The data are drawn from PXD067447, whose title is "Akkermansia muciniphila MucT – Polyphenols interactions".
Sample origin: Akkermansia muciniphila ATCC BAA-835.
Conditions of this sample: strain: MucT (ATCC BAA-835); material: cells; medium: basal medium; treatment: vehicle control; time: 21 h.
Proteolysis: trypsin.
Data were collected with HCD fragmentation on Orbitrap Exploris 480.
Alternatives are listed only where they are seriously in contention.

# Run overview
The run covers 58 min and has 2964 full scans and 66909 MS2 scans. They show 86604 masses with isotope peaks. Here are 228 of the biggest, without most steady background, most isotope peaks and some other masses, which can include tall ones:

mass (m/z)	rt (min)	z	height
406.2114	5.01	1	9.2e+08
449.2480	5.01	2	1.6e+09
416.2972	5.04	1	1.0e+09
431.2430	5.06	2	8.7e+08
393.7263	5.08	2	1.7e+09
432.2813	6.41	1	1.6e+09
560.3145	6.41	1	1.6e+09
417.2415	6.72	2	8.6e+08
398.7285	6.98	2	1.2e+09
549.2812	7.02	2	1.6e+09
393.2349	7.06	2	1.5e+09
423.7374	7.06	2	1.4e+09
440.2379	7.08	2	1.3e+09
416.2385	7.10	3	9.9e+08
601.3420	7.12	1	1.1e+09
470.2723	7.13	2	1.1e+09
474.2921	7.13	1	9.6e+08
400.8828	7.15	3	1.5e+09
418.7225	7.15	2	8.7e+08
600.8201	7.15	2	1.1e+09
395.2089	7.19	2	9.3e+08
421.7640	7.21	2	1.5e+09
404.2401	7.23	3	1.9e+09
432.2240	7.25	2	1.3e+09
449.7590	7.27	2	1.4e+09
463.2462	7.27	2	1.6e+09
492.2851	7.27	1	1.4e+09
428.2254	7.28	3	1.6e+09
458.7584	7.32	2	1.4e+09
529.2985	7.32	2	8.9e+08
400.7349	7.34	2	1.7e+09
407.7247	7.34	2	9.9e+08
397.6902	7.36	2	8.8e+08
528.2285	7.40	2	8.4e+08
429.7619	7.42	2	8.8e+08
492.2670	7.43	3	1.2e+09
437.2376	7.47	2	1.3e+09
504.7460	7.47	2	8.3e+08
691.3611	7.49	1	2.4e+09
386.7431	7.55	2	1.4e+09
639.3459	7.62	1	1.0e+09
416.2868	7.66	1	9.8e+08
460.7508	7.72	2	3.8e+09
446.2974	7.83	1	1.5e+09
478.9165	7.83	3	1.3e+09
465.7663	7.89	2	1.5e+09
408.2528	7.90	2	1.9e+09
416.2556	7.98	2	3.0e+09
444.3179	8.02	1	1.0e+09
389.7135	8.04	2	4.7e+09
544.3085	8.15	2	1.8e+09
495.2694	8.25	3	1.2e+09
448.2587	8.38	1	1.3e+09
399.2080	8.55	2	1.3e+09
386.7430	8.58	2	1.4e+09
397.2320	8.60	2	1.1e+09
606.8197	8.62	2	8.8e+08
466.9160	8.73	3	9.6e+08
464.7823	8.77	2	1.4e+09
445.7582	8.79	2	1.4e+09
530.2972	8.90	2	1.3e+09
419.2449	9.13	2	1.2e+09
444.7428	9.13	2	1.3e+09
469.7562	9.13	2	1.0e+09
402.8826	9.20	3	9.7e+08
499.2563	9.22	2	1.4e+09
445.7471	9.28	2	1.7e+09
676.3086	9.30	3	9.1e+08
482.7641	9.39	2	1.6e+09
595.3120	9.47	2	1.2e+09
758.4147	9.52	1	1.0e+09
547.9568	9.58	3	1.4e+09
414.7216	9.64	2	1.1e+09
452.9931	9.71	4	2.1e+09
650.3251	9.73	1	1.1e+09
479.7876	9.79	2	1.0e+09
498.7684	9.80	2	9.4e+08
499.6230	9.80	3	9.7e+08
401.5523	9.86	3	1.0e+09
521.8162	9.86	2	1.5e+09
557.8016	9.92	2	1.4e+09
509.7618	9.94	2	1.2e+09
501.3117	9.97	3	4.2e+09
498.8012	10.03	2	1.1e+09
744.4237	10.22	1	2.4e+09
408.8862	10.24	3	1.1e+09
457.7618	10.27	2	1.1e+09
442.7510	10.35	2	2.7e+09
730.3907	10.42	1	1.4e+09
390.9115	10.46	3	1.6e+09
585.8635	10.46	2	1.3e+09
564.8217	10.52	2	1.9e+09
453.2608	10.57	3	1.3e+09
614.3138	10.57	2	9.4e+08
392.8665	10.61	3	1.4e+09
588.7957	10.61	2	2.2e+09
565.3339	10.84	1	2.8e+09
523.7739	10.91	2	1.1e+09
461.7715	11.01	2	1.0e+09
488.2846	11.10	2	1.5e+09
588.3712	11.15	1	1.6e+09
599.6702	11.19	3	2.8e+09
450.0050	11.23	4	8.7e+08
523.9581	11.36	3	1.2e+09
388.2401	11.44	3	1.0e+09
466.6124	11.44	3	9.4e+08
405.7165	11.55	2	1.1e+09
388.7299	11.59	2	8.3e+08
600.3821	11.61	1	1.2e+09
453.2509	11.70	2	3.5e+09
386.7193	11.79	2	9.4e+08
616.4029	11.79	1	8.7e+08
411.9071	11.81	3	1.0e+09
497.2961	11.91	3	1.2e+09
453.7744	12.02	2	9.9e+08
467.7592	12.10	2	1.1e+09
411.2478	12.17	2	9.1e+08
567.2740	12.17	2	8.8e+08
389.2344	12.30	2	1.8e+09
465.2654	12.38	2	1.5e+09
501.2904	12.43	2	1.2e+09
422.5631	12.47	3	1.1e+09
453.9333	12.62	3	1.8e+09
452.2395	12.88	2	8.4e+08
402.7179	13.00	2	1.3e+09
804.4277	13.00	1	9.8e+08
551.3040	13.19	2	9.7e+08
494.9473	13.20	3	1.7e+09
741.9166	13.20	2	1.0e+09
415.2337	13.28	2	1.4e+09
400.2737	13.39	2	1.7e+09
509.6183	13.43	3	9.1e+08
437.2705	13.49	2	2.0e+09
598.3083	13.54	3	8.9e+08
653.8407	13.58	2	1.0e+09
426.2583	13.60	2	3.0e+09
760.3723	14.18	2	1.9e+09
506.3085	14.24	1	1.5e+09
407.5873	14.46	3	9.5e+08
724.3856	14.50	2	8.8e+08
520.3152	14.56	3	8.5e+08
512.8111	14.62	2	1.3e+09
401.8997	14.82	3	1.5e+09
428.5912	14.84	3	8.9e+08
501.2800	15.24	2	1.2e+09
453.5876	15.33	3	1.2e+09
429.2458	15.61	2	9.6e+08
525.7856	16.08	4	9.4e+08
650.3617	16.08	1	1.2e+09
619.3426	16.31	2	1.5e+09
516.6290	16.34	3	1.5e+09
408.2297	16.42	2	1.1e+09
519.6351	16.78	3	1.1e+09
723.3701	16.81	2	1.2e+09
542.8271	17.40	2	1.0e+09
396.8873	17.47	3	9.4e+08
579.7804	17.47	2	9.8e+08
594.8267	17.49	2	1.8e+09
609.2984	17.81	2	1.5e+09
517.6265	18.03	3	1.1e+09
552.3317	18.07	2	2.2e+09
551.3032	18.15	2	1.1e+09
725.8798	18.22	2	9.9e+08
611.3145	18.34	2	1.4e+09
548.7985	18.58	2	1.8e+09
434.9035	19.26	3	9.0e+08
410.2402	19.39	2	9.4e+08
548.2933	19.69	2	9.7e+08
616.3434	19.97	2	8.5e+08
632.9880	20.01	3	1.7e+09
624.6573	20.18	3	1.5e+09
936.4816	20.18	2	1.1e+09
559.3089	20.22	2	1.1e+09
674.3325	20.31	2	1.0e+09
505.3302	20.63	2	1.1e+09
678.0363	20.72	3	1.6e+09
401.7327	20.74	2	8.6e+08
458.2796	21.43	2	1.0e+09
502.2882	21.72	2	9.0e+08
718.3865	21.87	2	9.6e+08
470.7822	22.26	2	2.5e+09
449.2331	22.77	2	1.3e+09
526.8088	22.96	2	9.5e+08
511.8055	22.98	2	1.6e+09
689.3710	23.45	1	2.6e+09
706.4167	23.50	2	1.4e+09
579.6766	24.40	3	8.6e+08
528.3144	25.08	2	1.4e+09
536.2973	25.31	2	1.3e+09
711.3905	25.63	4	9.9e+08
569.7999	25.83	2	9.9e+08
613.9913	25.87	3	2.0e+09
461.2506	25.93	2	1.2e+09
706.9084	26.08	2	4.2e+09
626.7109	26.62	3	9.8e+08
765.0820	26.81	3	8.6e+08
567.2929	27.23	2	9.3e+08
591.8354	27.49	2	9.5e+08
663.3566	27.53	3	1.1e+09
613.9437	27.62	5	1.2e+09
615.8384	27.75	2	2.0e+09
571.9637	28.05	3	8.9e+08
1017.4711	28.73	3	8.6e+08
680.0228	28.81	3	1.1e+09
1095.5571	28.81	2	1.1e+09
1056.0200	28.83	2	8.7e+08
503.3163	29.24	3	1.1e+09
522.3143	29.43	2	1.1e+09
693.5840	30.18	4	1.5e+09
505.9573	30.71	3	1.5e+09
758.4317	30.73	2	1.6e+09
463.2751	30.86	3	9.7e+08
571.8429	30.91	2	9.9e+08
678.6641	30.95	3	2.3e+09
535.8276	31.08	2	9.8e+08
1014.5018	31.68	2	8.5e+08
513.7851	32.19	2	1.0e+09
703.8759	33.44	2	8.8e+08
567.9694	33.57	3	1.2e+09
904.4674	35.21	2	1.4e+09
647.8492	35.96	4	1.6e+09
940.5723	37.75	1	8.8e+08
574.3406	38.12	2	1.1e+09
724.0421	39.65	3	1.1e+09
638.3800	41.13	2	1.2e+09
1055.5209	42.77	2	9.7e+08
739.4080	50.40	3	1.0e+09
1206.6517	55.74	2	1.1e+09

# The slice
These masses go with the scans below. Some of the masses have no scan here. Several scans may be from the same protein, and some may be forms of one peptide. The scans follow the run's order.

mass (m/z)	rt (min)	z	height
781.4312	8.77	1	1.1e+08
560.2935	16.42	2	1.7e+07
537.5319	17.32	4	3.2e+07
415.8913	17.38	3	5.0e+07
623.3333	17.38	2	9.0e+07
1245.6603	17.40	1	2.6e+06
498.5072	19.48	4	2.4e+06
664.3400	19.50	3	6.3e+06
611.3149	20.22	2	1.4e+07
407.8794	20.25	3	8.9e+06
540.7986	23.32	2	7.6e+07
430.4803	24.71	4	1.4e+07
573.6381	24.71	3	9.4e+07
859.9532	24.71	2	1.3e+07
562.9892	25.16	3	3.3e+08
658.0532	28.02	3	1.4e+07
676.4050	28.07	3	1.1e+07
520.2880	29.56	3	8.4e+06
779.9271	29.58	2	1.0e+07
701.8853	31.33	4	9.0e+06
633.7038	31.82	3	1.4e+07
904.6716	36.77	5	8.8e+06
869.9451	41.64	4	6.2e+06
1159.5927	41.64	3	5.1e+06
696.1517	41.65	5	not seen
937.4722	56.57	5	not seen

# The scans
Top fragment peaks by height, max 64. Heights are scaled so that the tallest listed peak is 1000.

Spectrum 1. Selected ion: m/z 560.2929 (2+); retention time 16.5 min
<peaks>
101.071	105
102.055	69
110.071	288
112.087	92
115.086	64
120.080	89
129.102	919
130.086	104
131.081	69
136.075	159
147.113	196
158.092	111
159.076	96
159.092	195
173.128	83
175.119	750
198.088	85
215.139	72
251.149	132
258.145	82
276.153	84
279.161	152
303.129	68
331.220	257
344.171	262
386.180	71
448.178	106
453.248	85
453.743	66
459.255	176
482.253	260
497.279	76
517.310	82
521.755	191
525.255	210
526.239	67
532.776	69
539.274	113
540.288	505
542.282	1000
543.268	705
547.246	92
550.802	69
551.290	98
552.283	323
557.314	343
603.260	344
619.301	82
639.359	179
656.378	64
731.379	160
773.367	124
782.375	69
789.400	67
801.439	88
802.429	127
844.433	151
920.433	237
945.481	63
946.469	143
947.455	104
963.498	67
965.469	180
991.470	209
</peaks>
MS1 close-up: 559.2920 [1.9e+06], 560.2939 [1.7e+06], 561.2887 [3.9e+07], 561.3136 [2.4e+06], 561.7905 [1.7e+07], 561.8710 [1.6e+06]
First choice: KAFGLPDDEK (strong, 90%)
Source protein: 2-alkenal reductase (Amuc_0669, B2UPX1)
Fragment annotation: 147.11 is y1, 276.15 is y2, 603.26 is y5, 773.37 is y7, 920.43 is y8, 991.47 is y9, 517.31 is b5, 129.10 is y1-H2O, 130.09 is y1-NH3, 258.15 is y2-H2O, 102.06 is imm(E), 120.08 is imm(F)

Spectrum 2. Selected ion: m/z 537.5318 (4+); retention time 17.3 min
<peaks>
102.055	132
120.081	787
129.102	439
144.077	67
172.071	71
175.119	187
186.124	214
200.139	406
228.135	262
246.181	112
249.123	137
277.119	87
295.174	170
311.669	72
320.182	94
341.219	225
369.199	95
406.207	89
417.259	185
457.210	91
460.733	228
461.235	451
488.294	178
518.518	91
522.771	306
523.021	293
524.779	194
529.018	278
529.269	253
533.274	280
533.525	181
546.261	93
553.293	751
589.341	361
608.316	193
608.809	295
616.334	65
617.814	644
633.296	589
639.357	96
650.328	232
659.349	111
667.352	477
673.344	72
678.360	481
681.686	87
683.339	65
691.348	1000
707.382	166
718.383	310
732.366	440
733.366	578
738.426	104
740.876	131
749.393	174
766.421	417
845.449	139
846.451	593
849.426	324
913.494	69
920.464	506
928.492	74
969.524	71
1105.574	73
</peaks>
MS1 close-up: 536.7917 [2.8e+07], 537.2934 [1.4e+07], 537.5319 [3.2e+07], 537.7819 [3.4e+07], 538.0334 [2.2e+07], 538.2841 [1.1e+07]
First choice: NGERPLVFEGKAMETANKR (very strong, 99%)
Source protein: 2-alkenal reductase (Amuc_0669, B2UPX1)
Fragment annotation: 175.12 is y1, 417.26 is y3, 488.29 is y4, 589.34 is y5, 295.17 is y5++, 718.38 is y6, 849.43 is y7, 920.46 is y8, 460.73 is y8++, 524.78 is y9++, 1105.57 is y10, 553.29 is y10++, 369.20 is y10+++, 617.81 is y11++, 691.35 is y12++, 461.24 is y12+++, 740.88 is y13++, 616.33 is y16+++, 659.35 is y17+++, 678.36 is y18+++, 172.07 is b2, 457.21 is b4, 667.35 is b6, 766.42 is b7, 913.49 is b8, 608.81 is y11-H2O++, 732.37 is y13-NH3++, 650.33 is b6-NH3, 749.39 is b7-NH3, 144.08 is a2, 639.36 is a6, 738.43 is a7, 533.27 is parent-NH3++++, 186.12 is GK internal, 200.14 is KA internal, 249.12 is FE-CO internal, 277.12 is FE internal, 102.06 is imm(E), 120.08 is imm(F), 533.53 is parent-NH3++++ 13C
Apparently also in the isolation window: NLLVSGANER (2+, m/z 536.79): 228.14 is b2, 341.22 is b3, 546.26 is y5, 633.30 is y6, 845.45 is y8

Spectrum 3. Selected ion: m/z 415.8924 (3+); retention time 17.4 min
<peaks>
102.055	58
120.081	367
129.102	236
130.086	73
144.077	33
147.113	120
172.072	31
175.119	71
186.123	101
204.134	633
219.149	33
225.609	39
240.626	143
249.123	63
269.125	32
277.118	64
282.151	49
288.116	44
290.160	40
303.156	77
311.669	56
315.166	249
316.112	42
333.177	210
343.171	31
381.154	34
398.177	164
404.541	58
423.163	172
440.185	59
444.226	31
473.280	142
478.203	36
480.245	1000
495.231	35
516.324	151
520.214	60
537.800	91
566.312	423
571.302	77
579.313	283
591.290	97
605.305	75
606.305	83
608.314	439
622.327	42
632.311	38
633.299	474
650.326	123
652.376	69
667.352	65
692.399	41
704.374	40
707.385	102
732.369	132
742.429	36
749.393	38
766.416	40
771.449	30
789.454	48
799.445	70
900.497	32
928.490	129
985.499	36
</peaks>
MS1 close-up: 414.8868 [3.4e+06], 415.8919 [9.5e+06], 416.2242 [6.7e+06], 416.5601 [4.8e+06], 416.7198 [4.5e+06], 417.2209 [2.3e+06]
Against scan 2, this peptide measures about 901.44 Da lighter. Recurring here: that scan's b2, b6 and b7. Moved by the same mass, divided by the ion's charge: that scan's y10 to 204.13 (y2 here), y12++ to 240.63 (y4++ here), y13++ to 290.16 (y5++ here).
First choice: NGERPLVFEGK (very strong, 99%)
Source protein: 2-alkenal reductase (Amuc_0669, B2UPX1)
Fragment annotation: 147.11 is y1, 204.13 is y2, 333.18 is y3, 480.25 is y4, 240.63 is y4++, 579.31 is y5, 290.16 is y5++, 692.40 is y6, 789.45 is y7, 473.28 is y8++, 537.80 is y9++, 566.31 is y10++, 172.07 is b2, 667.35 is b6, 766.42 is b7, 129.10 is y1-H2O, 130.09 is y1-NH3, 186.12 is y2-H2O, 315.17 is y3-H2O, 440.19 is b4-NH3, 269.13 is b5-NH3++, 650.33 is b6-NH3, 749.39 is b7-NH3, 144.08 is a2, 249.12 is FE-CO internal, 277.12 is FE internal, 343.17 is GER internal, 102.06 is imm(E), 120.08 is imm(F)

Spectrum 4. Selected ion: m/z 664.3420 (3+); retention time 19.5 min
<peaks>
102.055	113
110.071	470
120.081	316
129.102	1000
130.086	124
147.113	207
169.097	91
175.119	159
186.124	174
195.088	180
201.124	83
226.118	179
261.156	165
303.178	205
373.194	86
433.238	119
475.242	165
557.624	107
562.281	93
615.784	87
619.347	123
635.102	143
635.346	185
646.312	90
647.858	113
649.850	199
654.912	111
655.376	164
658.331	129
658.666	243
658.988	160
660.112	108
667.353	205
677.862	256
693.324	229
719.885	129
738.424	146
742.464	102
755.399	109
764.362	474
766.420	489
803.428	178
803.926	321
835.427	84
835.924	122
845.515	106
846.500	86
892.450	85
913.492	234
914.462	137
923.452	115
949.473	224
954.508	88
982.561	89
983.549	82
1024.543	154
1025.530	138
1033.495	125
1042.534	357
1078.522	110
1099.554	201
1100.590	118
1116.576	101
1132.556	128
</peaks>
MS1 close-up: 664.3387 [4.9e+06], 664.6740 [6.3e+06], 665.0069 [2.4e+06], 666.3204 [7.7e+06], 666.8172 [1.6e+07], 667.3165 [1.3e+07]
Compared with scan 2, the neutral mass is about 156.09 Da lighter. Recurring here: scan 2's b6, b7 and b8. Shifted by that mass: scan 2's y5 to 433.24 (y4 here), y6 to 562.28 (y5 here), y7 to 693.32 (y6 here), y8 to 764.36 (y7 here), y10 to 949.47 (y9 here).
First choice: NGERPLVFEGKAMETANK (very strong, 99%)
Source protein: 2-alkenal reductase (Amuc_0669, B2UPX1)
Fragment annotation: 147.11 is y1, 261.16 is y2, 433.24 is y4, 562.28 is y5, 693.32 is y6, 764.36 is y7, 892.45 is y8, 949.47 is y9, 475.24 is y9++, 1078.52 is y10, 667.35 is b6, 766.42 is b7, 913.49 is b8, 1042.53 is b9, 1099.55 is b10, 649.85 is b12++, 129.10 is y1-H2O, 130.09 is y1-NH3, 738.42 is a7, 658.33 is parent-H2O+++, 658.67 is parent-NH3+++, 102.06 is imm(E), 120.08 is imm(F)

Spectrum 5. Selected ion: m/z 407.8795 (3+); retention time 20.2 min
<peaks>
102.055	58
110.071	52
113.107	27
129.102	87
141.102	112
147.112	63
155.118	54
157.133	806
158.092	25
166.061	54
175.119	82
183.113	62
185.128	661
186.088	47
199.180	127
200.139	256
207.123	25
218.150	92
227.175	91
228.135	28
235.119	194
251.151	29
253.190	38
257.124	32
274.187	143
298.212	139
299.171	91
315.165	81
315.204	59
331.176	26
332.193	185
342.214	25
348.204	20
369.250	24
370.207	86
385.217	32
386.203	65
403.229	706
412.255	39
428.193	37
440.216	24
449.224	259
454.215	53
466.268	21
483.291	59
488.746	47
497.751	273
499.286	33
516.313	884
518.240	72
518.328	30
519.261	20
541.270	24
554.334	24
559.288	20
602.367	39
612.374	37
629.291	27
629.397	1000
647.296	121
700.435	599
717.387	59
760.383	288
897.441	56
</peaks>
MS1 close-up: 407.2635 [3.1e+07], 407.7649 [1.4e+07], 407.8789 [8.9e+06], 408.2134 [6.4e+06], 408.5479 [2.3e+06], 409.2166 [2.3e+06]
First choice: NLPHLEDEVR (very strong, 99%)
Source protein: 2-alkenal reductase (Amuc_0669, B2UPX1)
Fragment annotation: 175.12 is y1, 274.19 is y2, 403.23 is y3, 647.30 is y5, 760.38 is y6, 897.44 is y7, 449.22 is y7++, 497.75 is y8++, 228.14 is b2, 158.09 is y1-NH3, 385.22 is y3-H2O, 386.20 is y3-NH3, 629.29 is y5-H2O, 440.22 is y7-H2O++, 488.75 is y8-H2O++, 200.14 is a2, 348.20 is LPH internal, 102.06 is imm(E), 110.07 is imm(H)
Apparently also in the isolation window: LAILANAK (2+, m/z 407.26): 147.11 is y1, 185.13 is b2, 218.15 is y2, 298.21 is b3, 332.19 is y3, 516.31 is y5, 629.40 is y6, 700.44 is y7

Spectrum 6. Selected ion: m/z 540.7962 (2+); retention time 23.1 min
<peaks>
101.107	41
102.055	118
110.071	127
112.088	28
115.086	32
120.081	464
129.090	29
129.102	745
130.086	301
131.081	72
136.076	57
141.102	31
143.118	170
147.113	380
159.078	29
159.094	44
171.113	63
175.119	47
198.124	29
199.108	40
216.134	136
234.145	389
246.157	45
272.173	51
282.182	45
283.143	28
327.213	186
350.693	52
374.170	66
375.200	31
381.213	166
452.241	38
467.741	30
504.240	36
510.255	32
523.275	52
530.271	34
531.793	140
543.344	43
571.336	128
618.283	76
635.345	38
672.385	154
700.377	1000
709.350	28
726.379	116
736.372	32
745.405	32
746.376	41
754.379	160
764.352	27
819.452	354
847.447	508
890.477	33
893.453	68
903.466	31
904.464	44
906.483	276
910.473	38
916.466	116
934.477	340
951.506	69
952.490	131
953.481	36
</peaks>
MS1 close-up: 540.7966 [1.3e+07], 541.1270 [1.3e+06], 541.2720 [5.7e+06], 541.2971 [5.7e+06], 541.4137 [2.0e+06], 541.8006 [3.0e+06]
First choice: GIRPFEFSK (very strong, 99%)
Source protein: 2-alkenal reductase (Amuc_0669, B2UPX1)
Fragment annotation: 147.11 is y1, 234.15 is y2, 381.21 is y3, 510.26 is y4, 754.38 is y6, 910.47 is y7, 171.11 is b2, 327.21 is b3, 571.34 is b5, 700.38 is b6, 350.69 is b6++, 847.45 is b7, 934.48 is b8, 467.74 is b8++, 129.10 is y1-H2O, 130.09 is y1-NH3, 216.13 is y2-H2O, 736.37 is y6-H2O, 893.45 is y7-NH3, 916.47 is b8-H2O, 143.12 is a2, 543.34 is a5, 672.39 is a6, 819.45 is a7, 906.48 is a8, 531.79 is parent-H2O++, 374.17 is PFE internal, 530.27 is RPFE internal, 101.11 is imm(K), 102.06 is imm(E), 112.09 is imm(R-NH3), 120.08 is imm(F)

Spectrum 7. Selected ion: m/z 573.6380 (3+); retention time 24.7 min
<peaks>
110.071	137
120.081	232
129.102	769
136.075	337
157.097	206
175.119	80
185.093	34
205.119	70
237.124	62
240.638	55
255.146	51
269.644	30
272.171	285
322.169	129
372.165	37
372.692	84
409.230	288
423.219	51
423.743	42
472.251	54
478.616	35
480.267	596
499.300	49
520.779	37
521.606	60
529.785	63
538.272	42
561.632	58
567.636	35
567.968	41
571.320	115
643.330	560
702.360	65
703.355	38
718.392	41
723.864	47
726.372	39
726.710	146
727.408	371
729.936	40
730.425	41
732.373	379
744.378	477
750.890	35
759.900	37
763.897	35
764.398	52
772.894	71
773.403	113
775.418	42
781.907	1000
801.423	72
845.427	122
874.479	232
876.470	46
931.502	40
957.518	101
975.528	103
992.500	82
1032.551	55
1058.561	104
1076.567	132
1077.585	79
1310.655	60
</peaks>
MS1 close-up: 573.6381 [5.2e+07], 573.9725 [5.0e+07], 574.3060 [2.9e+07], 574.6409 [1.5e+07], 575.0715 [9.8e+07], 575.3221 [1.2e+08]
First choice: GVVSRIDFTTYAHPR (very strong, 99%)
Source protein: 2-alkenal reductase (Amuc_0669, B2UPX1)
Fragment annotation: 175.12 is y1, 272.17 is y2, 409.23 is y3, 205.12 is y3++, 480.27 is y4, 240.64 is y4++, 643.33 is y5, 322.17 is y5++, 744.38 is y6, 372.69 is y6++, 845.43 is y7, 423.22 is y7++, 992.50 is y8, 732.37 is y12++, 781.91 is y13++, 521.61 is y13+++, 157.10 is b2, 499.30 is b5, 727.41 is b7, 874.48 is b8, 975.53 is b9, 1076.57 is b10, 772.89 is b14++, 255.15 is y2-NH3, 726.37 is y6-H2O, 723.86 is y12-NH3++, 957.52 is b9-H2O, 1058.56 is b10-H2O, 529.79 is b10-H2O++, 763.90 is b14-H2O++, 129.10 is a2, 567.64 is parent-H2O+++, 372.17 is YAH internal, 472.25 is SRID internal, 110.07 is imm(H), 120.08 is imm(F), 136.08 is imm(Y), 567.97 is parent-H2O+++ 13C, 764.40 is b14-H2O++ 13C, 773.40 is b14++ 13C

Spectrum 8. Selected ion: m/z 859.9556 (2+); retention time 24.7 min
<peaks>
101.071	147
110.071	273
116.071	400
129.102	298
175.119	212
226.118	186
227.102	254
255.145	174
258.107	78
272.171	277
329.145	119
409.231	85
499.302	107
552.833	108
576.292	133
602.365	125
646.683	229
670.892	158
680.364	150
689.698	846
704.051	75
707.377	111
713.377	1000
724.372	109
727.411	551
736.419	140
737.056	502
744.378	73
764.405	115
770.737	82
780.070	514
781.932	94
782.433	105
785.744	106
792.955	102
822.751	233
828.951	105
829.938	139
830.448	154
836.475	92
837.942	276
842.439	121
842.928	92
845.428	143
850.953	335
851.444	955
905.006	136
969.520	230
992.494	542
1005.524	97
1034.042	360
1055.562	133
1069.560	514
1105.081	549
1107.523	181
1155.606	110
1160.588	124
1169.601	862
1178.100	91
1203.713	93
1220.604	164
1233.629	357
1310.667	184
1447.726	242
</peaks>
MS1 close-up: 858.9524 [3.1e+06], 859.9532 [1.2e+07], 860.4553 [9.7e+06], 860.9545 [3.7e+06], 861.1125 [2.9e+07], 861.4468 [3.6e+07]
Same neutral mass as scan 7, at another charge and at about the same time. Recurring here: scan 7's b5, b7, y1, y2, y3, y6, y7 and y8.
First choice: GVVSRIDFTTYAHPR (very strong, 99%)
Source protein: 2-alkenal reductase (Amuc_0669, B2UPX1)
Fragment annotation: 175.12 is y1, 272.17 is y2, 409.23 is y3, 744.38 is y6, 845.43 is y7, 992.49 is y8, 1107.52 is y9, 1220.60 is y10, 499.30 is b5, 727.41 is b7, 1310.67 is b12, 1447.73 is b13, 724.37 is b13++, 255.15 is y2-NH3, 129.10 is a2, 850.95 is parent-H2O++, 851.44 is parent-NH3++, 110.07 is imm(H)

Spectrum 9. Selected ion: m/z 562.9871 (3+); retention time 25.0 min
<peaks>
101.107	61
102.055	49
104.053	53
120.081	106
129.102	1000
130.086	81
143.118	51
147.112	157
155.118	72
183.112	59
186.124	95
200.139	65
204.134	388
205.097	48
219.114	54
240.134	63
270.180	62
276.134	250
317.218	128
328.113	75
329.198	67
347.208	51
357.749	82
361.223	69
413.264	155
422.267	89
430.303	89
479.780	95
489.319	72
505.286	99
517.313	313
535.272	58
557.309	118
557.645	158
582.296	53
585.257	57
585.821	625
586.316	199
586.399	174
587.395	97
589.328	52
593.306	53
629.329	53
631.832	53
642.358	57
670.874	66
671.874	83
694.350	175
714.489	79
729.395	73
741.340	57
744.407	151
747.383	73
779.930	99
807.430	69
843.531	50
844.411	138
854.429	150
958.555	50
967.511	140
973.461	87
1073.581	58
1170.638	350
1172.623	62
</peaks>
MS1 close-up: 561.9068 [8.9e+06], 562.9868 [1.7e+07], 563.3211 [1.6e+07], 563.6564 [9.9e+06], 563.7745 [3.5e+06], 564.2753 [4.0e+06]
Against scan 1, the neutral mass is about 567.37 Da heavier. Recurring here: that scan's b5 and y1. Moved by the same mass: scan 1's y2 to 843.53 (y8 here), y5 to 1170.64 (y11 here).
First choice: KAFGLPDDEKGVLIGK (very strong, 99%)
Source protein: 2-alkenal reductase (Amuc_0669, B2UPX1)
Fragment annotation: 147.11 is y1, 204.13 is y2, 317.22 is y3, 430.30 is y4, 586.40 is y6, 714.49 is y7, 357.75 is y7++, 843.53 is y8, 422.27 is y8++, 958.56 is y9, 479.78 is y9++, 1073.58 is y10, 1170.64 is y11, 585.82 is y11++, 642.36 is y12++, 670.87 is y13++, 744.41 is y14++, 779.93 is y15++, 200.14 is b2, 347.21 is b3, 517.31 is b5, 729.40 is b7, 844.41 is b8, 973.46 is b9, 629.33 is b12++, 129.10 is y1-H2O, 130.09 is y1-NH3, 186.12 is y2-H2O, 413.26 is y8-H2O++, 183.11 is b2-NH3, 329.20 is b3-H2O, 101.11 is a1, 489.32 is a5, 557.31 is parent-NH3+++, 205.10 is FG internal, 219.11 is AF internal, 270.18 is GVL internal, 276.13 is AFG internal, 328.11 is PDD internal, 102.06 is imm(E), 120.08 is imm(F), 557.65 is parent-NH3+++ 13C

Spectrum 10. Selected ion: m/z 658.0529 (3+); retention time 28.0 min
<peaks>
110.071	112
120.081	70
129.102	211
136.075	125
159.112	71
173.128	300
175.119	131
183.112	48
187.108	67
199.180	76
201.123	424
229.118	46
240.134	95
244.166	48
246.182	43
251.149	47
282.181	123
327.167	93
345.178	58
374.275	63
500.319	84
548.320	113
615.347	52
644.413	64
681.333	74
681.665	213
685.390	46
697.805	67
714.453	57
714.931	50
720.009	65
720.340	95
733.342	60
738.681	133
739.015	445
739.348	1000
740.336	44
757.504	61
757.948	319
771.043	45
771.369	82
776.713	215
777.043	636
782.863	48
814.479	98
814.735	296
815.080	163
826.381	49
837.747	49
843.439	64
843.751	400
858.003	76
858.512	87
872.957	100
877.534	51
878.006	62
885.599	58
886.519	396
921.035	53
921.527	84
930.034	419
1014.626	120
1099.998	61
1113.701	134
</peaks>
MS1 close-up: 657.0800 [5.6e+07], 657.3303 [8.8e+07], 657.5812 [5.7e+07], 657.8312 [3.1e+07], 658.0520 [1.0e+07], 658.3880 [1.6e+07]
First choice: LSGSISNSIVEKINGVKVK (very strong, 99%)
Source protein: 2-alkenal reductase (Amuc_0669, B2UPX1)
Fragment annotation: 246.18 is y2, 374.28 is y3, 644.41 is y6, 757.50 is y7, 885.60 is y8, 1014.63 is y9, 1113.70 is y10, 757.95 is y14++, 814.48 is y15++, 858.00 is y16++, 886.52 is y17++, 930.03 is y18++, 201.12 is b2, 345.18 is b4, 129.10 is y1-H2O, 878.01 is y17-NH3++, 921.04 is y18-H2O++, 921.53 is y18-NH3++, 183.11 is b2-H2O, 240.13 is b3-H2O, 327.17 is b4-H2O, 173.13 is a2, 858.51 is y16++ 13C

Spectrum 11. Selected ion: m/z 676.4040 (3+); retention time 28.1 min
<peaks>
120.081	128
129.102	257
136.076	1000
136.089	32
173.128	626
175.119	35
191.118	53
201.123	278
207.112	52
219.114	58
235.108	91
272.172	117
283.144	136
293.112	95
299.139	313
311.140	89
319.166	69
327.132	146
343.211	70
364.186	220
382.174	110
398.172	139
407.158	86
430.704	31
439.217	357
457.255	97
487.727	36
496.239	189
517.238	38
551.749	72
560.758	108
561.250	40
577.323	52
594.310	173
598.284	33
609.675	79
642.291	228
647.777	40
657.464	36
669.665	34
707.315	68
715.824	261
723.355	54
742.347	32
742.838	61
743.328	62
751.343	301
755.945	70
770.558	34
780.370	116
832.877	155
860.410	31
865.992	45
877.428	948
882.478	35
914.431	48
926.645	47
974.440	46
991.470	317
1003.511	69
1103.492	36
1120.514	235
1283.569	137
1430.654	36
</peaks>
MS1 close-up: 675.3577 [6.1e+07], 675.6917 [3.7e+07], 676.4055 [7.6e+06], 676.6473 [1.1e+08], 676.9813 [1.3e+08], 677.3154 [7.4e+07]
Relative to scan 9, this peptide measures about 340.25 Da heavier. Shifted by that mass, divided by the ion's charge: scan 9's y3 to 657.46 (y6 here), y4 to 770.56 (y7 here), y6 to 926.65 (y9 here), y11++ to 755.95 (y14++ here).
First choice: KAFGLPDDEKGVLIGKVLK (weak, 60%)
Source protein: 2-alkenal reductase (Amuc_0669, B2UPX1), if the peptide is right
Fragment annotation: 657.46 is y6, 770.56 is y7, 926.65 is y9, 755.95 is y14++, 129.10 is y1-H2O, 120.08 is imm(F)
Apparently also in the isolation window: SLYYAFYENPGEHNAPR (3+, m/z 676.65): 175.12 is y1, 201.12 is b2, 272.17 is y2, 343.21 is y3, 364.19 is b3, 457.26 is y4, 594.31 is y5, 598.28 is b5, 723.36 is y6, 780.37 is y7, 877.43 is y8, 991.47 is y9, 1120.51 is y10, 1283.57 is y11, 1430.65 is y12

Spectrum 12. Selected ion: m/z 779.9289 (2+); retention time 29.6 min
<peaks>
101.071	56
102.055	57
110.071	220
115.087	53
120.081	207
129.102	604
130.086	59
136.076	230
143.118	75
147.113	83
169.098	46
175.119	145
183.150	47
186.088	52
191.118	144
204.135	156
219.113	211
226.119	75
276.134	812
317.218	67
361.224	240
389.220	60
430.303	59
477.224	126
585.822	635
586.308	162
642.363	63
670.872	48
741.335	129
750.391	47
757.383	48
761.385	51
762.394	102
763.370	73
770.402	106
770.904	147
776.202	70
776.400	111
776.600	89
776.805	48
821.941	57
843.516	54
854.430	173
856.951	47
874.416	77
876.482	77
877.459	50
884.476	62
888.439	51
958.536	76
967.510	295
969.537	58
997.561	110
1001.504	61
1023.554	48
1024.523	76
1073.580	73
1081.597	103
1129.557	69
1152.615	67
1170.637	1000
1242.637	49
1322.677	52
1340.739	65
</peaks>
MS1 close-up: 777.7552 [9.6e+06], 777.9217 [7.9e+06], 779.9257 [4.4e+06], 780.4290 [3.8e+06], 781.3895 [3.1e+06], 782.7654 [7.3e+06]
Relative to scan 9, this peptide measures about 128.10 Da lighter. The peaks in common include that scan's y2, y3, y4, y10, y11, y11++, y12++ and y13++. Moved by the same mass: that scan's b3 to 219.11 (b2 here), b5 to 389.22 (b4 here).
First choice: AFGLPDDEKGVLIGK (very strong, 99%)
Source protein: 2-alkenal reductase (Amuc_0669, B2UPX1)
Fragment annotation: 147.11 is y1, 204.14 is y2, 317.22 is y3, 430.30 is y4, 1073.58 is y10, 1170.64 is y11, 585.82 is y11++, 642.36 is y12++, 1340.74 is y13, 670.87 is y13++, 219.11 is b2, 276.13 is b3, 389.22 is b4, 1129.56 is b11, 1242.64 is b12, 129.10 is y1-H2O, 130.09 is y1-NH3, 191.12 is a2, 361.22 is a4, 102.06 is imm(E), 120.08 is imm(F)

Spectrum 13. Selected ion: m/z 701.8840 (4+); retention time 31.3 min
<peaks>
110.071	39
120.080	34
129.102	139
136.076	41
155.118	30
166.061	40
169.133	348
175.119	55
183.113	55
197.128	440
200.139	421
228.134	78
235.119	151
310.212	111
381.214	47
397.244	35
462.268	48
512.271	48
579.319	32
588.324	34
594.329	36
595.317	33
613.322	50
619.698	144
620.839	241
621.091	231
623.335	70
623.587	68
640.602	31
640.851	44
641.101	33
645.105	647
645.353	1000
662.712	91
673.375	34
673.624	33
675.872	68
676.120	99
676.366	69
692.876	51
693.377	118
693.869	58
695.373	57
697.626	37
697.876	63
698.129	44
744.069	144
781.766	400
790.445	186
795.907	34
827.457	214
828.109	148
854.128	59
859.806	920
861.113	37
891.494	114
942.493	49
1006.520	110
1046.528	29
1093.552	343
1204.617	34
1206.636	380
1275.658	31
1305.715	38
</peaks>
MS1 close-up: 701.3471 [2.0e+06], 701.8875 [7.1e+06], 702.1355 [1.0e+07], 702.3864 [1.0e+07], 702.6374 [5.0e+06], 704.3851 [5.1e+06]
First choice: NLPHLEDEVRVIGYPIGGNRLSVTR (strong, 90%)
Source protein: 2-alkenal reductase (Amuc_0669, B2UPX1)
Fragment annotation: 175.12 is y1, 462.27 is y4, 695.37 is y13++, 619.70 is y17+++, 662.71 is y18+++, 827.46 is y22+++, 620.84 is y22++++, 859.81 is y23+++, 645.11 is y23++++, 673.38 is y24++++, 228.13 is b2, 744.07 is b20+++, 781.77 is b21+++, 942.49 is y9-NH3, 1206.64 is b22-H2O++, 200.14 is a2, 697.63 is parent-NH3++++, 110.07 is imm(H), 136.08 is imm(Y), 621.09 is y22++++ 13C, 645.35 is y23++++ 13C, 673.62 is y24++++ 13C, 697.88 is parent-NH3++++ 13C, 698.13 is parent-NH3++++ 13C2

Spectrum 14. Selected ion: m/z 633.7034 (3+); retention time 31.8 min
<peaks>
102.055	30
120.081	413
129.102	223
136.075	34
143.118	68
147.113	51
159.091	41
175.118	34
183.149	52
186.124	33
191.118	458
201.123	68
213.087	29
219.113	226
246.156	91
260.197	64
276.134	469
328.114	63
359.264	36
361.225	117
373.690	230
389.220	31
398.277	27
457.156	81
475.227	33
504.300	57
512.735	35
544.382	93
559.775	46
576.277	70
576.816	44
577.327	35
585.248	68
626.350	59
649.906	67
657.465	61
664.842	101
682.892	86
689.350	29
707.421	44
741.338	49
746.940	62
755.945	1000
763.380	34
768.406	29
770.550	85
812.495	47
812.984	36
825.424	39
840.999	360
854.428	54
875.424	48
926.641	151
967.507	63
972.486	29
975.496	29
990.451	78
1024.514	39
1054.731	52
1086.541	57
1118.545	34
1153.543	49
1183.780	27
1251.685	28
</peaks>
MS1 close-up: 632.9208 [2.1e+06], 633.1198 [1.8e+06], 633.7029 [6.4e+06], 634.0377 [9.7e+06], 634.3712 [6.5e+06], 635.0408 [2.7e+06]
Relative to scan 12, this peptide measures about 340.25 Da heavier. Shared peaks include scan 12's b2, b3, b4 and y1. Moved by the same mass, divided by the ion's charge: scan 12's y2 to 544.38 (y5 here), y3 to 657.47 (y6 here), y4 to 770.55 (y7 here), y11++ to 755.95 (y14++ here), y12++ to 812.50 (y15++ here).
First choice: AFGLPDDEKGVLIGKVLK (very strong, 99%)
Source protein: 2-alkenal reductase (Amuc_0669, B2UPX1)
Fragment annotation: 147.11 is y1, 260.20 is y2, 359.26 is y3, 544.38 is y5, 657.47 is y6, 770.55 is y7, 926.64 is y9, 1054.73 is y10, 1183.78 is y11, 649.91 is y12++, 707.42 is y13++, 755.95 is y14++, 812.50 is y15++, 841.00 is y16++, 219.11 is b2, 276.13 is b3, 389.22 is b4, 129.10 is y1-H2O, 746.94 is y14-H2O++, 191.12 is a2, 361.23 is a4, 186.12 is KG internal, 213.09 is PD internal, 328.11 is PDD internal, 398.28 is KGVL internal, 457.16 is PDDE internal, 585.25 is PDDEK internal, 102.06 is imm(E), 120.08 is imm(F)
Apparently also in the isolation window: EVLMRVDFNVPLKDGEITNDAR (4+, m/z 633.58): 175.12 is y1, 246.16 is y2, 475.23 is y4, 576.28 is y5, 875.42 is y8, 990.45 is y9, 1118.55 is y10

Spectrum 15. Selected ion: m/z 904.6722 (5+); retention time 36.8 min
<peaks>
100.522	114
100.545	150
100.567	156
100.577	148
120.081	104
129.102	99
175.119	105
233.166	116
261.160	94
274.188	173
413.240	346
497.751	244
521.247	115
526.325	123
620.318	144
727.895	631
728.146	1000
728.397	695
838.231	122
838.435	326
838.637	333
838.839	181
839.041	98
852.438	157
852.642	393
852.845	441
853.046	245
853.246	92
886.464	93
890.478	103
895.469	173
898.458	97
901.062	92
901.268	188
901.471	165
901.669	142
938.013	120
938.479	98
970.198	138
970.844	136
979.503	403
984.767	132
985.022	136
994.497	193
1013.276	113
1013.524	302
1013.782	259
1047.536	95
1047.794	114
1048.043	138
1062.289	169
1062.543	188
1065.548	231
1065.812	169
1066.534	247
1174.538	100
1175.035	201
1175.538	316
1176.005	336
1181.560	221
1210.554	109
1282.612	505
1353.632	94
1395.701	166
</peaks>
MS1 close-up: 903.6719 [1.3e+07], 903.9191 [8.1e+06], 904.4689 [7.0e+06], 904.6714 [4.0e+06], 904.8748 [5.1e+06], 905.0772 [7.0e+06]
First choice: FIAHDADLALLEADDPRPFKGIRPFEFSKNLPHLEDEVR via the M+1 peak (weak, 45%); or FIAHDADLALLEADDPRPFKGIRPFEFSKN(deam)LPHLEDEVR (very weak, 10%)
A deamidated peptide is hard to tell from a heavier isotope of the unmodified one.
Source protein: 2-alkenal reductase (Amuc_0669, B2UPX1), if the peptide is right
Fragment annotation for the first candidate: 175.12 is y1, 274.19 is y2, 994.50 is y8, 497.75 is y8++, 970.20 is y24+++, 838.23 is y36^5, 852.44 is y37^5, 261.16 is b2, 1048.04 is y17-H2O++, 233.17 is a2, 901.06 is parent-NH3^5, 120.08 is imm(F), 838.44 is y36^5 13C, 838.64 is y36^5 13C2, 838.84 is y36^5 13C3, 852.64 is y37^5 13C, 852.85 is y37^5 13C2, 853.05 is y37^5 13C3, 901.27 is parent-NH3^5 13C, 901.47 is parent-NH3^5 13C2, 901.67 is parent-NH3^5 13C3

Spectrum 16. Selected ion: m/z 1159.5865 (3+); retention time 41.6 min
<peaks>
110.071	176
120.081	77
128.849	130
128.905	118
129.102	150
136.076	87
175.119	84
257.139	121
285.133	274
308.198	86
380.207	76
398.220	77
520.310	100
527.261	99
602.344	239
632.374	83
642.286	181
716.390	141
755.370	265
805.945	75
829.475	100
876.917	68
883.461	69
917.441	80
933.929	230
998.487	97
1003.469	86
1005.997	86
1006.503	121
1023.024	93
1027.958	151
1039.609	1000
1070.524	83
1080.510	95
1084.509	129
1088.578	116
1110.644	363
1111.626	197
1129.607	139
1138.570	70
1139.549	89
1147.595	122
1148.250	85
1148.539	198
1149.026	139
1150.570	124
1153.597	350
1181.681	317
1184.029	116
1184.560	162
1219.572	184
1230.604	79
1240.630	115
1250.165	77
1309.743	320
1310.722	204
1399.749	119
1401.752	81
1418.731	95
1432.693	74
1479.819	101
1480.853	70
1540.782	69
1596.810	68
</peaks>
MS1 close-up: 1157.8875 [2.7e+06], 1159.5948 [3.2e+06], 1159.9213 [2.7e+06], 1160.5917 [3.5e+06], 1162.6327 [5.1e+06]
First choice: HFLEDIKDGVYDGYVDMGIQAAPILNPAMRK (very strong, 99%)
Source protein: 2-alkenal reductase (Amuc_0669, B2UPX1)
Fragment annotation: 602.34 is y5, 716.39 is y6, 829.48 is y7, 1039.61 is y9, 520.31 is y9++, 1110.64 is y10, 1181.68 is y11, 1309.74 is y12, 1479.82 is y14, 805.95 is y15++, 1023.02 is y19++, 1596.81 is y29++, 285.13 is b2, 398.22 is b3, 527.26 is b4, 642.29 is b5, 755.37 is b6, 883.46 is b7, 998.49 is b8, 1432.69 is b12, 933.93 is b16++, 1027.96 is b18++, 1084.51 is b19++, 1148.54 is b20++, 1184.03 is b21++, 1219.57 is b22++, 129.10 is y1-H2O, 380.21 is b3-H2O, 1139.55 is b20-H2O++, 257.14 is a2, 1153.60 is parent-H2O+++, 110.07 is imm(H), 120.08 is imm(F), 136.08 is imm(Y)

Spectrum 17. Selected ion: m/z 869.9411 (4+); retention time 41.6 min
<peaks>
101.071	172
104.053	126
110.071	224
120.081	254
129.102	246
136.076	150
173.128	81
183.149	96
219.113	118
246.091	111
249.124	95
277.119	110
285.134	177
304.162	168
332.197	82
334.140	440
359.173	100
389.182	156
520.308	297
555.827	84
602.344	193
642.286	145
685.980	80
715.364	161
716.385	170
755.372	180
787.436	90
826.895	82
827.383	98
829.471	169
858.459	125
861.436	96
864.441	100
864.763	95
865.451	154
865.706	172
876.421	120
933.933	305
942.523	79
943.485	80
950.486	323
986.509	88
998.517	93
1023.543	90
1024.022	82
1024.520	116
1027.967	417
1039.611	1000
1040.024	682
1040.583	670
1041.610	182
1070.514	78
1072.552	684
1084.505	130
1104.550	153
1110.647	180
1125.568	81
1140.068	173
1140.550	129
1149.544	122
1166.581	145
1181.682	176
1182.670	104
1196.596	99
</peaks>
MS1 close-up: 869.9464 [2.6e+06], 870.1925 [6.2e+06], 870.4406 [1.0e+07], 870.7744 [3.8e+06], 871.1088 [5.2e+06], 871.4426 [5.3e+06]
Same neutral mass as scan 16, in a different charge state and at about the same time. Recurring here: scan 16's b19++, y5, y6, y7, y9, y9++, y10 and y11.
First choice: HFLEDIKDGVYDGYVDMGIQAAPILNPAMRK (strong, 90%)
Source protein: 2-alkenal reductase (Amuc_0669, B2UPX1)
Fragment annotation: 602.34 is y5, 716.39 is y6, 829.47 is y7, 1039.61 is y9, 520.31 is y9++, 1110.65 is y10, 555.83 is y10++, 1181.68 is y11, 285.13 is b2, 642.29 is b5, 755.37 is b6, 876.42 is b15++, 933.93 is b16++, 1027.97 is b18++, 1084.51 is b19++, 129.10 is y1-H2O, 101.07 is imm(Q), 104.05 is imm(M), 110.07 is imm(H), 120.08 is imm(F), 136.08 is imm(Y)

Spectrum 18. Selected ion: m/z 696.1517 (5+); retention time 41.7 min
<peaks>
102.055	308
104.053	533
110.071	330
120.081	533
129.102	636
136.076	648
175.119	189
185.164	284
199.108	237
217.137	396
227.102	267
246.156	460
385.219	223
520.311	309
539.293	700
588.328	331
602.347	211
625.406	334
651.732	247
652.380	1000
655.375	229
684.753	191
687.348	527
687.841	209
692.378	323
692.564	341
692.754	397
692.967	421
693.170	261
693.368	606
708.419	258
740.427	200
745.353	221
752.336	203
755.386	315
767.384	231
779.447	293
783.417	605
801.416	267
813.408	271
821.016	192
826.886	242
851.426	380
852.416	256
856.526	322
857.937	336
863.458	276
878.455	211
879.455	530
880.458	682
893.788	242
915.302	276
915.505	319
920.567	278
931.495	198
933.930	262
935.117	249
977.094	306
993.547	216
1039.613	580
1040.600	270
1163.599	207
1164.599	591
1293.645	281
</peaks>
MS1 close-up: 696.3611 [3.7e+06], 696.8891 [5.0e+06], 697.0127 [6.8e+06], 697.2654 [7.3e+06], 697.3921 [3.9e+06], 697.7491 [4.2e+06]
The same neutral mass as scan 17, at another charge and at about the same time. The peaks in common include that scan's b6, b16++, y5, y9 and y9++.
First choice: HFLEDIKDGVYDGYVDMGIQAAPILNPAMRK (strong, 90%)
Source protein: 2-alkenal reductase (Amuc_0669, B2UPX1)
Fragment annotation: 602.35 is y5, 1039.61 is y9, 520.31 is y9++, 655.38 is y12++, 740.43 is y14++, 863.46 is y16++, 755.39 is b6, 745.35 is b13++, 826.89 is b14++, 933.93 is b16++, 129.10 is y1-H2O, 692.56 is parent-H2O^5, 692.75 is parent-NH3^5, 102.06 is imm(E), 104.05 is imm(M), 110.07 is imm(H), 120.08 is imm(F), 136.08 is imm(Y)

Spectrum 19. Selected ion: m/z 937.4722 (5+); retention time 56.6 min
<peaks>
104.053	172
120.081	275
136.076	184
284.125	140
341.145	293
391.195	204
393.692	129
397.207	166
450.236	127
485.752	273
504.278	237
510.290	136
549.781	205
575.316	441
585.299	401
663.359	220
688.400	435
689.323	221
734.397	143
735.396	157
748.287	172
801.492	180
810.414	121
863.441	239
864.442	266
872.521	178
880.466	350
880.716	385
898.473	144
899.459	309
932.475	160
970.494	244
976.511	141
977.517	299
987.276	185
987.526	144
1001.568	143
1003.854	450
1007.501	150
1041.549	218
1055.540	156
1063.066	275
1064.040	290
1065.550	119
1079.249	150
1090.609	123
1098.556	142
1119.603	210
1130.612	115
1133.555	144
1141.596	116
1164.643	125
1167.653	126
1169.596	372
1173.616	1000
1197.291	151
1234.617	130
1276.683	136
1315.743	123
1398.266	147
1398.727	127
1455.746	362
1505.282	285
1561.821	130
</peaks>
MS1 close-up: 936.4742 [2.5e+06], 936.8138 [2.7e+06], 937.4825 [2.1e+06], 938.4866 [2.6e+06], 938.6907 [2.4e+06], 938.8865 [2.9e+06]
First choice: no confident match

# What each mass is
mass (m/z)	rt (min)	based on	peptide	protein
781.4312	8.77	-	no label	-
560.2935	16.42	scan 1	KAFGLPDDEK	2-alkenal reductase (B2UPX1)
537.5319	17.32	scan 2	NGERPLVFEGKAMETANKR	2-alkenal reductase (B2UPX1)
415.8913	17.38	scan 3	NGERPLVFEGK	2-alkenal reductase (B2UPX1)
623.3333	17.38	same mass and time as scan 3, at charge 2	NGERPLVFEGK	2-alkenal reductase (B2UPX1)
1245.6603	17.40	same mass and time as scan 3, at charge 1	NGERPLVFEGK	2-alkenal reductase (B2UPX1)
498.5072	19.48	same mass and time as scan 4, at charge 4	NGERPLVFEGKAMETANK	2-alkenal reductase (B2UPX1)
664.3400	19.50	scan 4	NGERPLVFEGKAMETANK	2-alkenal reductase (B2UPX1)
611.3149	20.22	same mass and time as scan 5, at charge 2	NLPHLEDEVR	2-alkenal reductase (B2UPX1)
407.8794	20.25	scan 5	NLPHLEDEVR	2-alkenal reductase (B2UPX1)
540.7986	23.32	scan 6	GIRPFEFSK	2-alkenal reductase (B2UPX1)
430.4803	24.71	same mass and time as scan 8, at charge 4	GVVSRIDFTTYAHPR	2-alkenal reductase (B2UPX1)
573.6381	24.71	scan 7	GVVSRIDFTTYAHPR	2-alkenal reductase (B2UPX1)
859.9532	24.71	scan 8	GVVSRIDFTTYAHPR	2-alkenal reductase (B2UPX1)
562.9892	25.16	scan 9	KAFGLPDDEKGVLIGK	2-alkenal reductase (B2UPX1)
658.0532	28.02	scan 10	LSGSISNSIVEKINGVKVK	2-alkenal reductase (B2UPX1)
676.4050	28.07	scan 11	KAFGLPDDEKGVLIGKVLK (uncertain)	2-alkenal reductase (B2UPX1), if the peptide is right
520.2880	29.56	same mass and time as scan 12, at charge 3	AFGLPDDEKGVLIGK	2-alkenal reductase (B2UPX1)
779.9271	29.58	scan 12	AFGLPDDEKGVLIGK	2-alkenal reductase (B2UPX1)
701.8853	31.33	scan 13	NLPHLEDEVRVIGYPIGGNRLSVTR	2-alkenal reductase (B2UPX1)
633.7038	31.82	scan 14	AFGLPDDEKGVLIGKVLK	2-alkenal reductase (B2UPX1)
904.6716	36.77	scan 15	FIAHDADLALLEADDPRPFKGIRPFEFSKNLPHLEDEVR via the M+1 peak (only a guess)	2-alkenal reductase (B2UPX1), if the peptide is right
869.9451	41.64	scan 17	HFLEDIKDGVYDGYVDMGIQAAPILNPAMRK	2-alkenal reductase (B2UPX1)
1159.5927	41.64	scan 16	HFLEDIKDGVYDGYVDMGIQAAPILNPAMRK	2-alkenal reductase (B2UPX1)
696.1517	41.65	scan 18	HFLEDIKDGVYDGYVDMGIQAAPILNPAMRK	2-alkenal reductase (B2UPX1)
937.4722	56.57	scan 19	no label	-

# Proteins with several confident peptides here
- Scans 1, 2, 3, 4, 5, 6, 7, 8, 9, 10, 12, 13, 14, 16, 17 and 18: 13 peptides of 2-alkenal reductase (Amuc_0669, B2UPX1). These scans cover residues 139-187, 240-288, 434-452 and 476-494 of its 524 residues. Scans 11 and 15 may belong here too.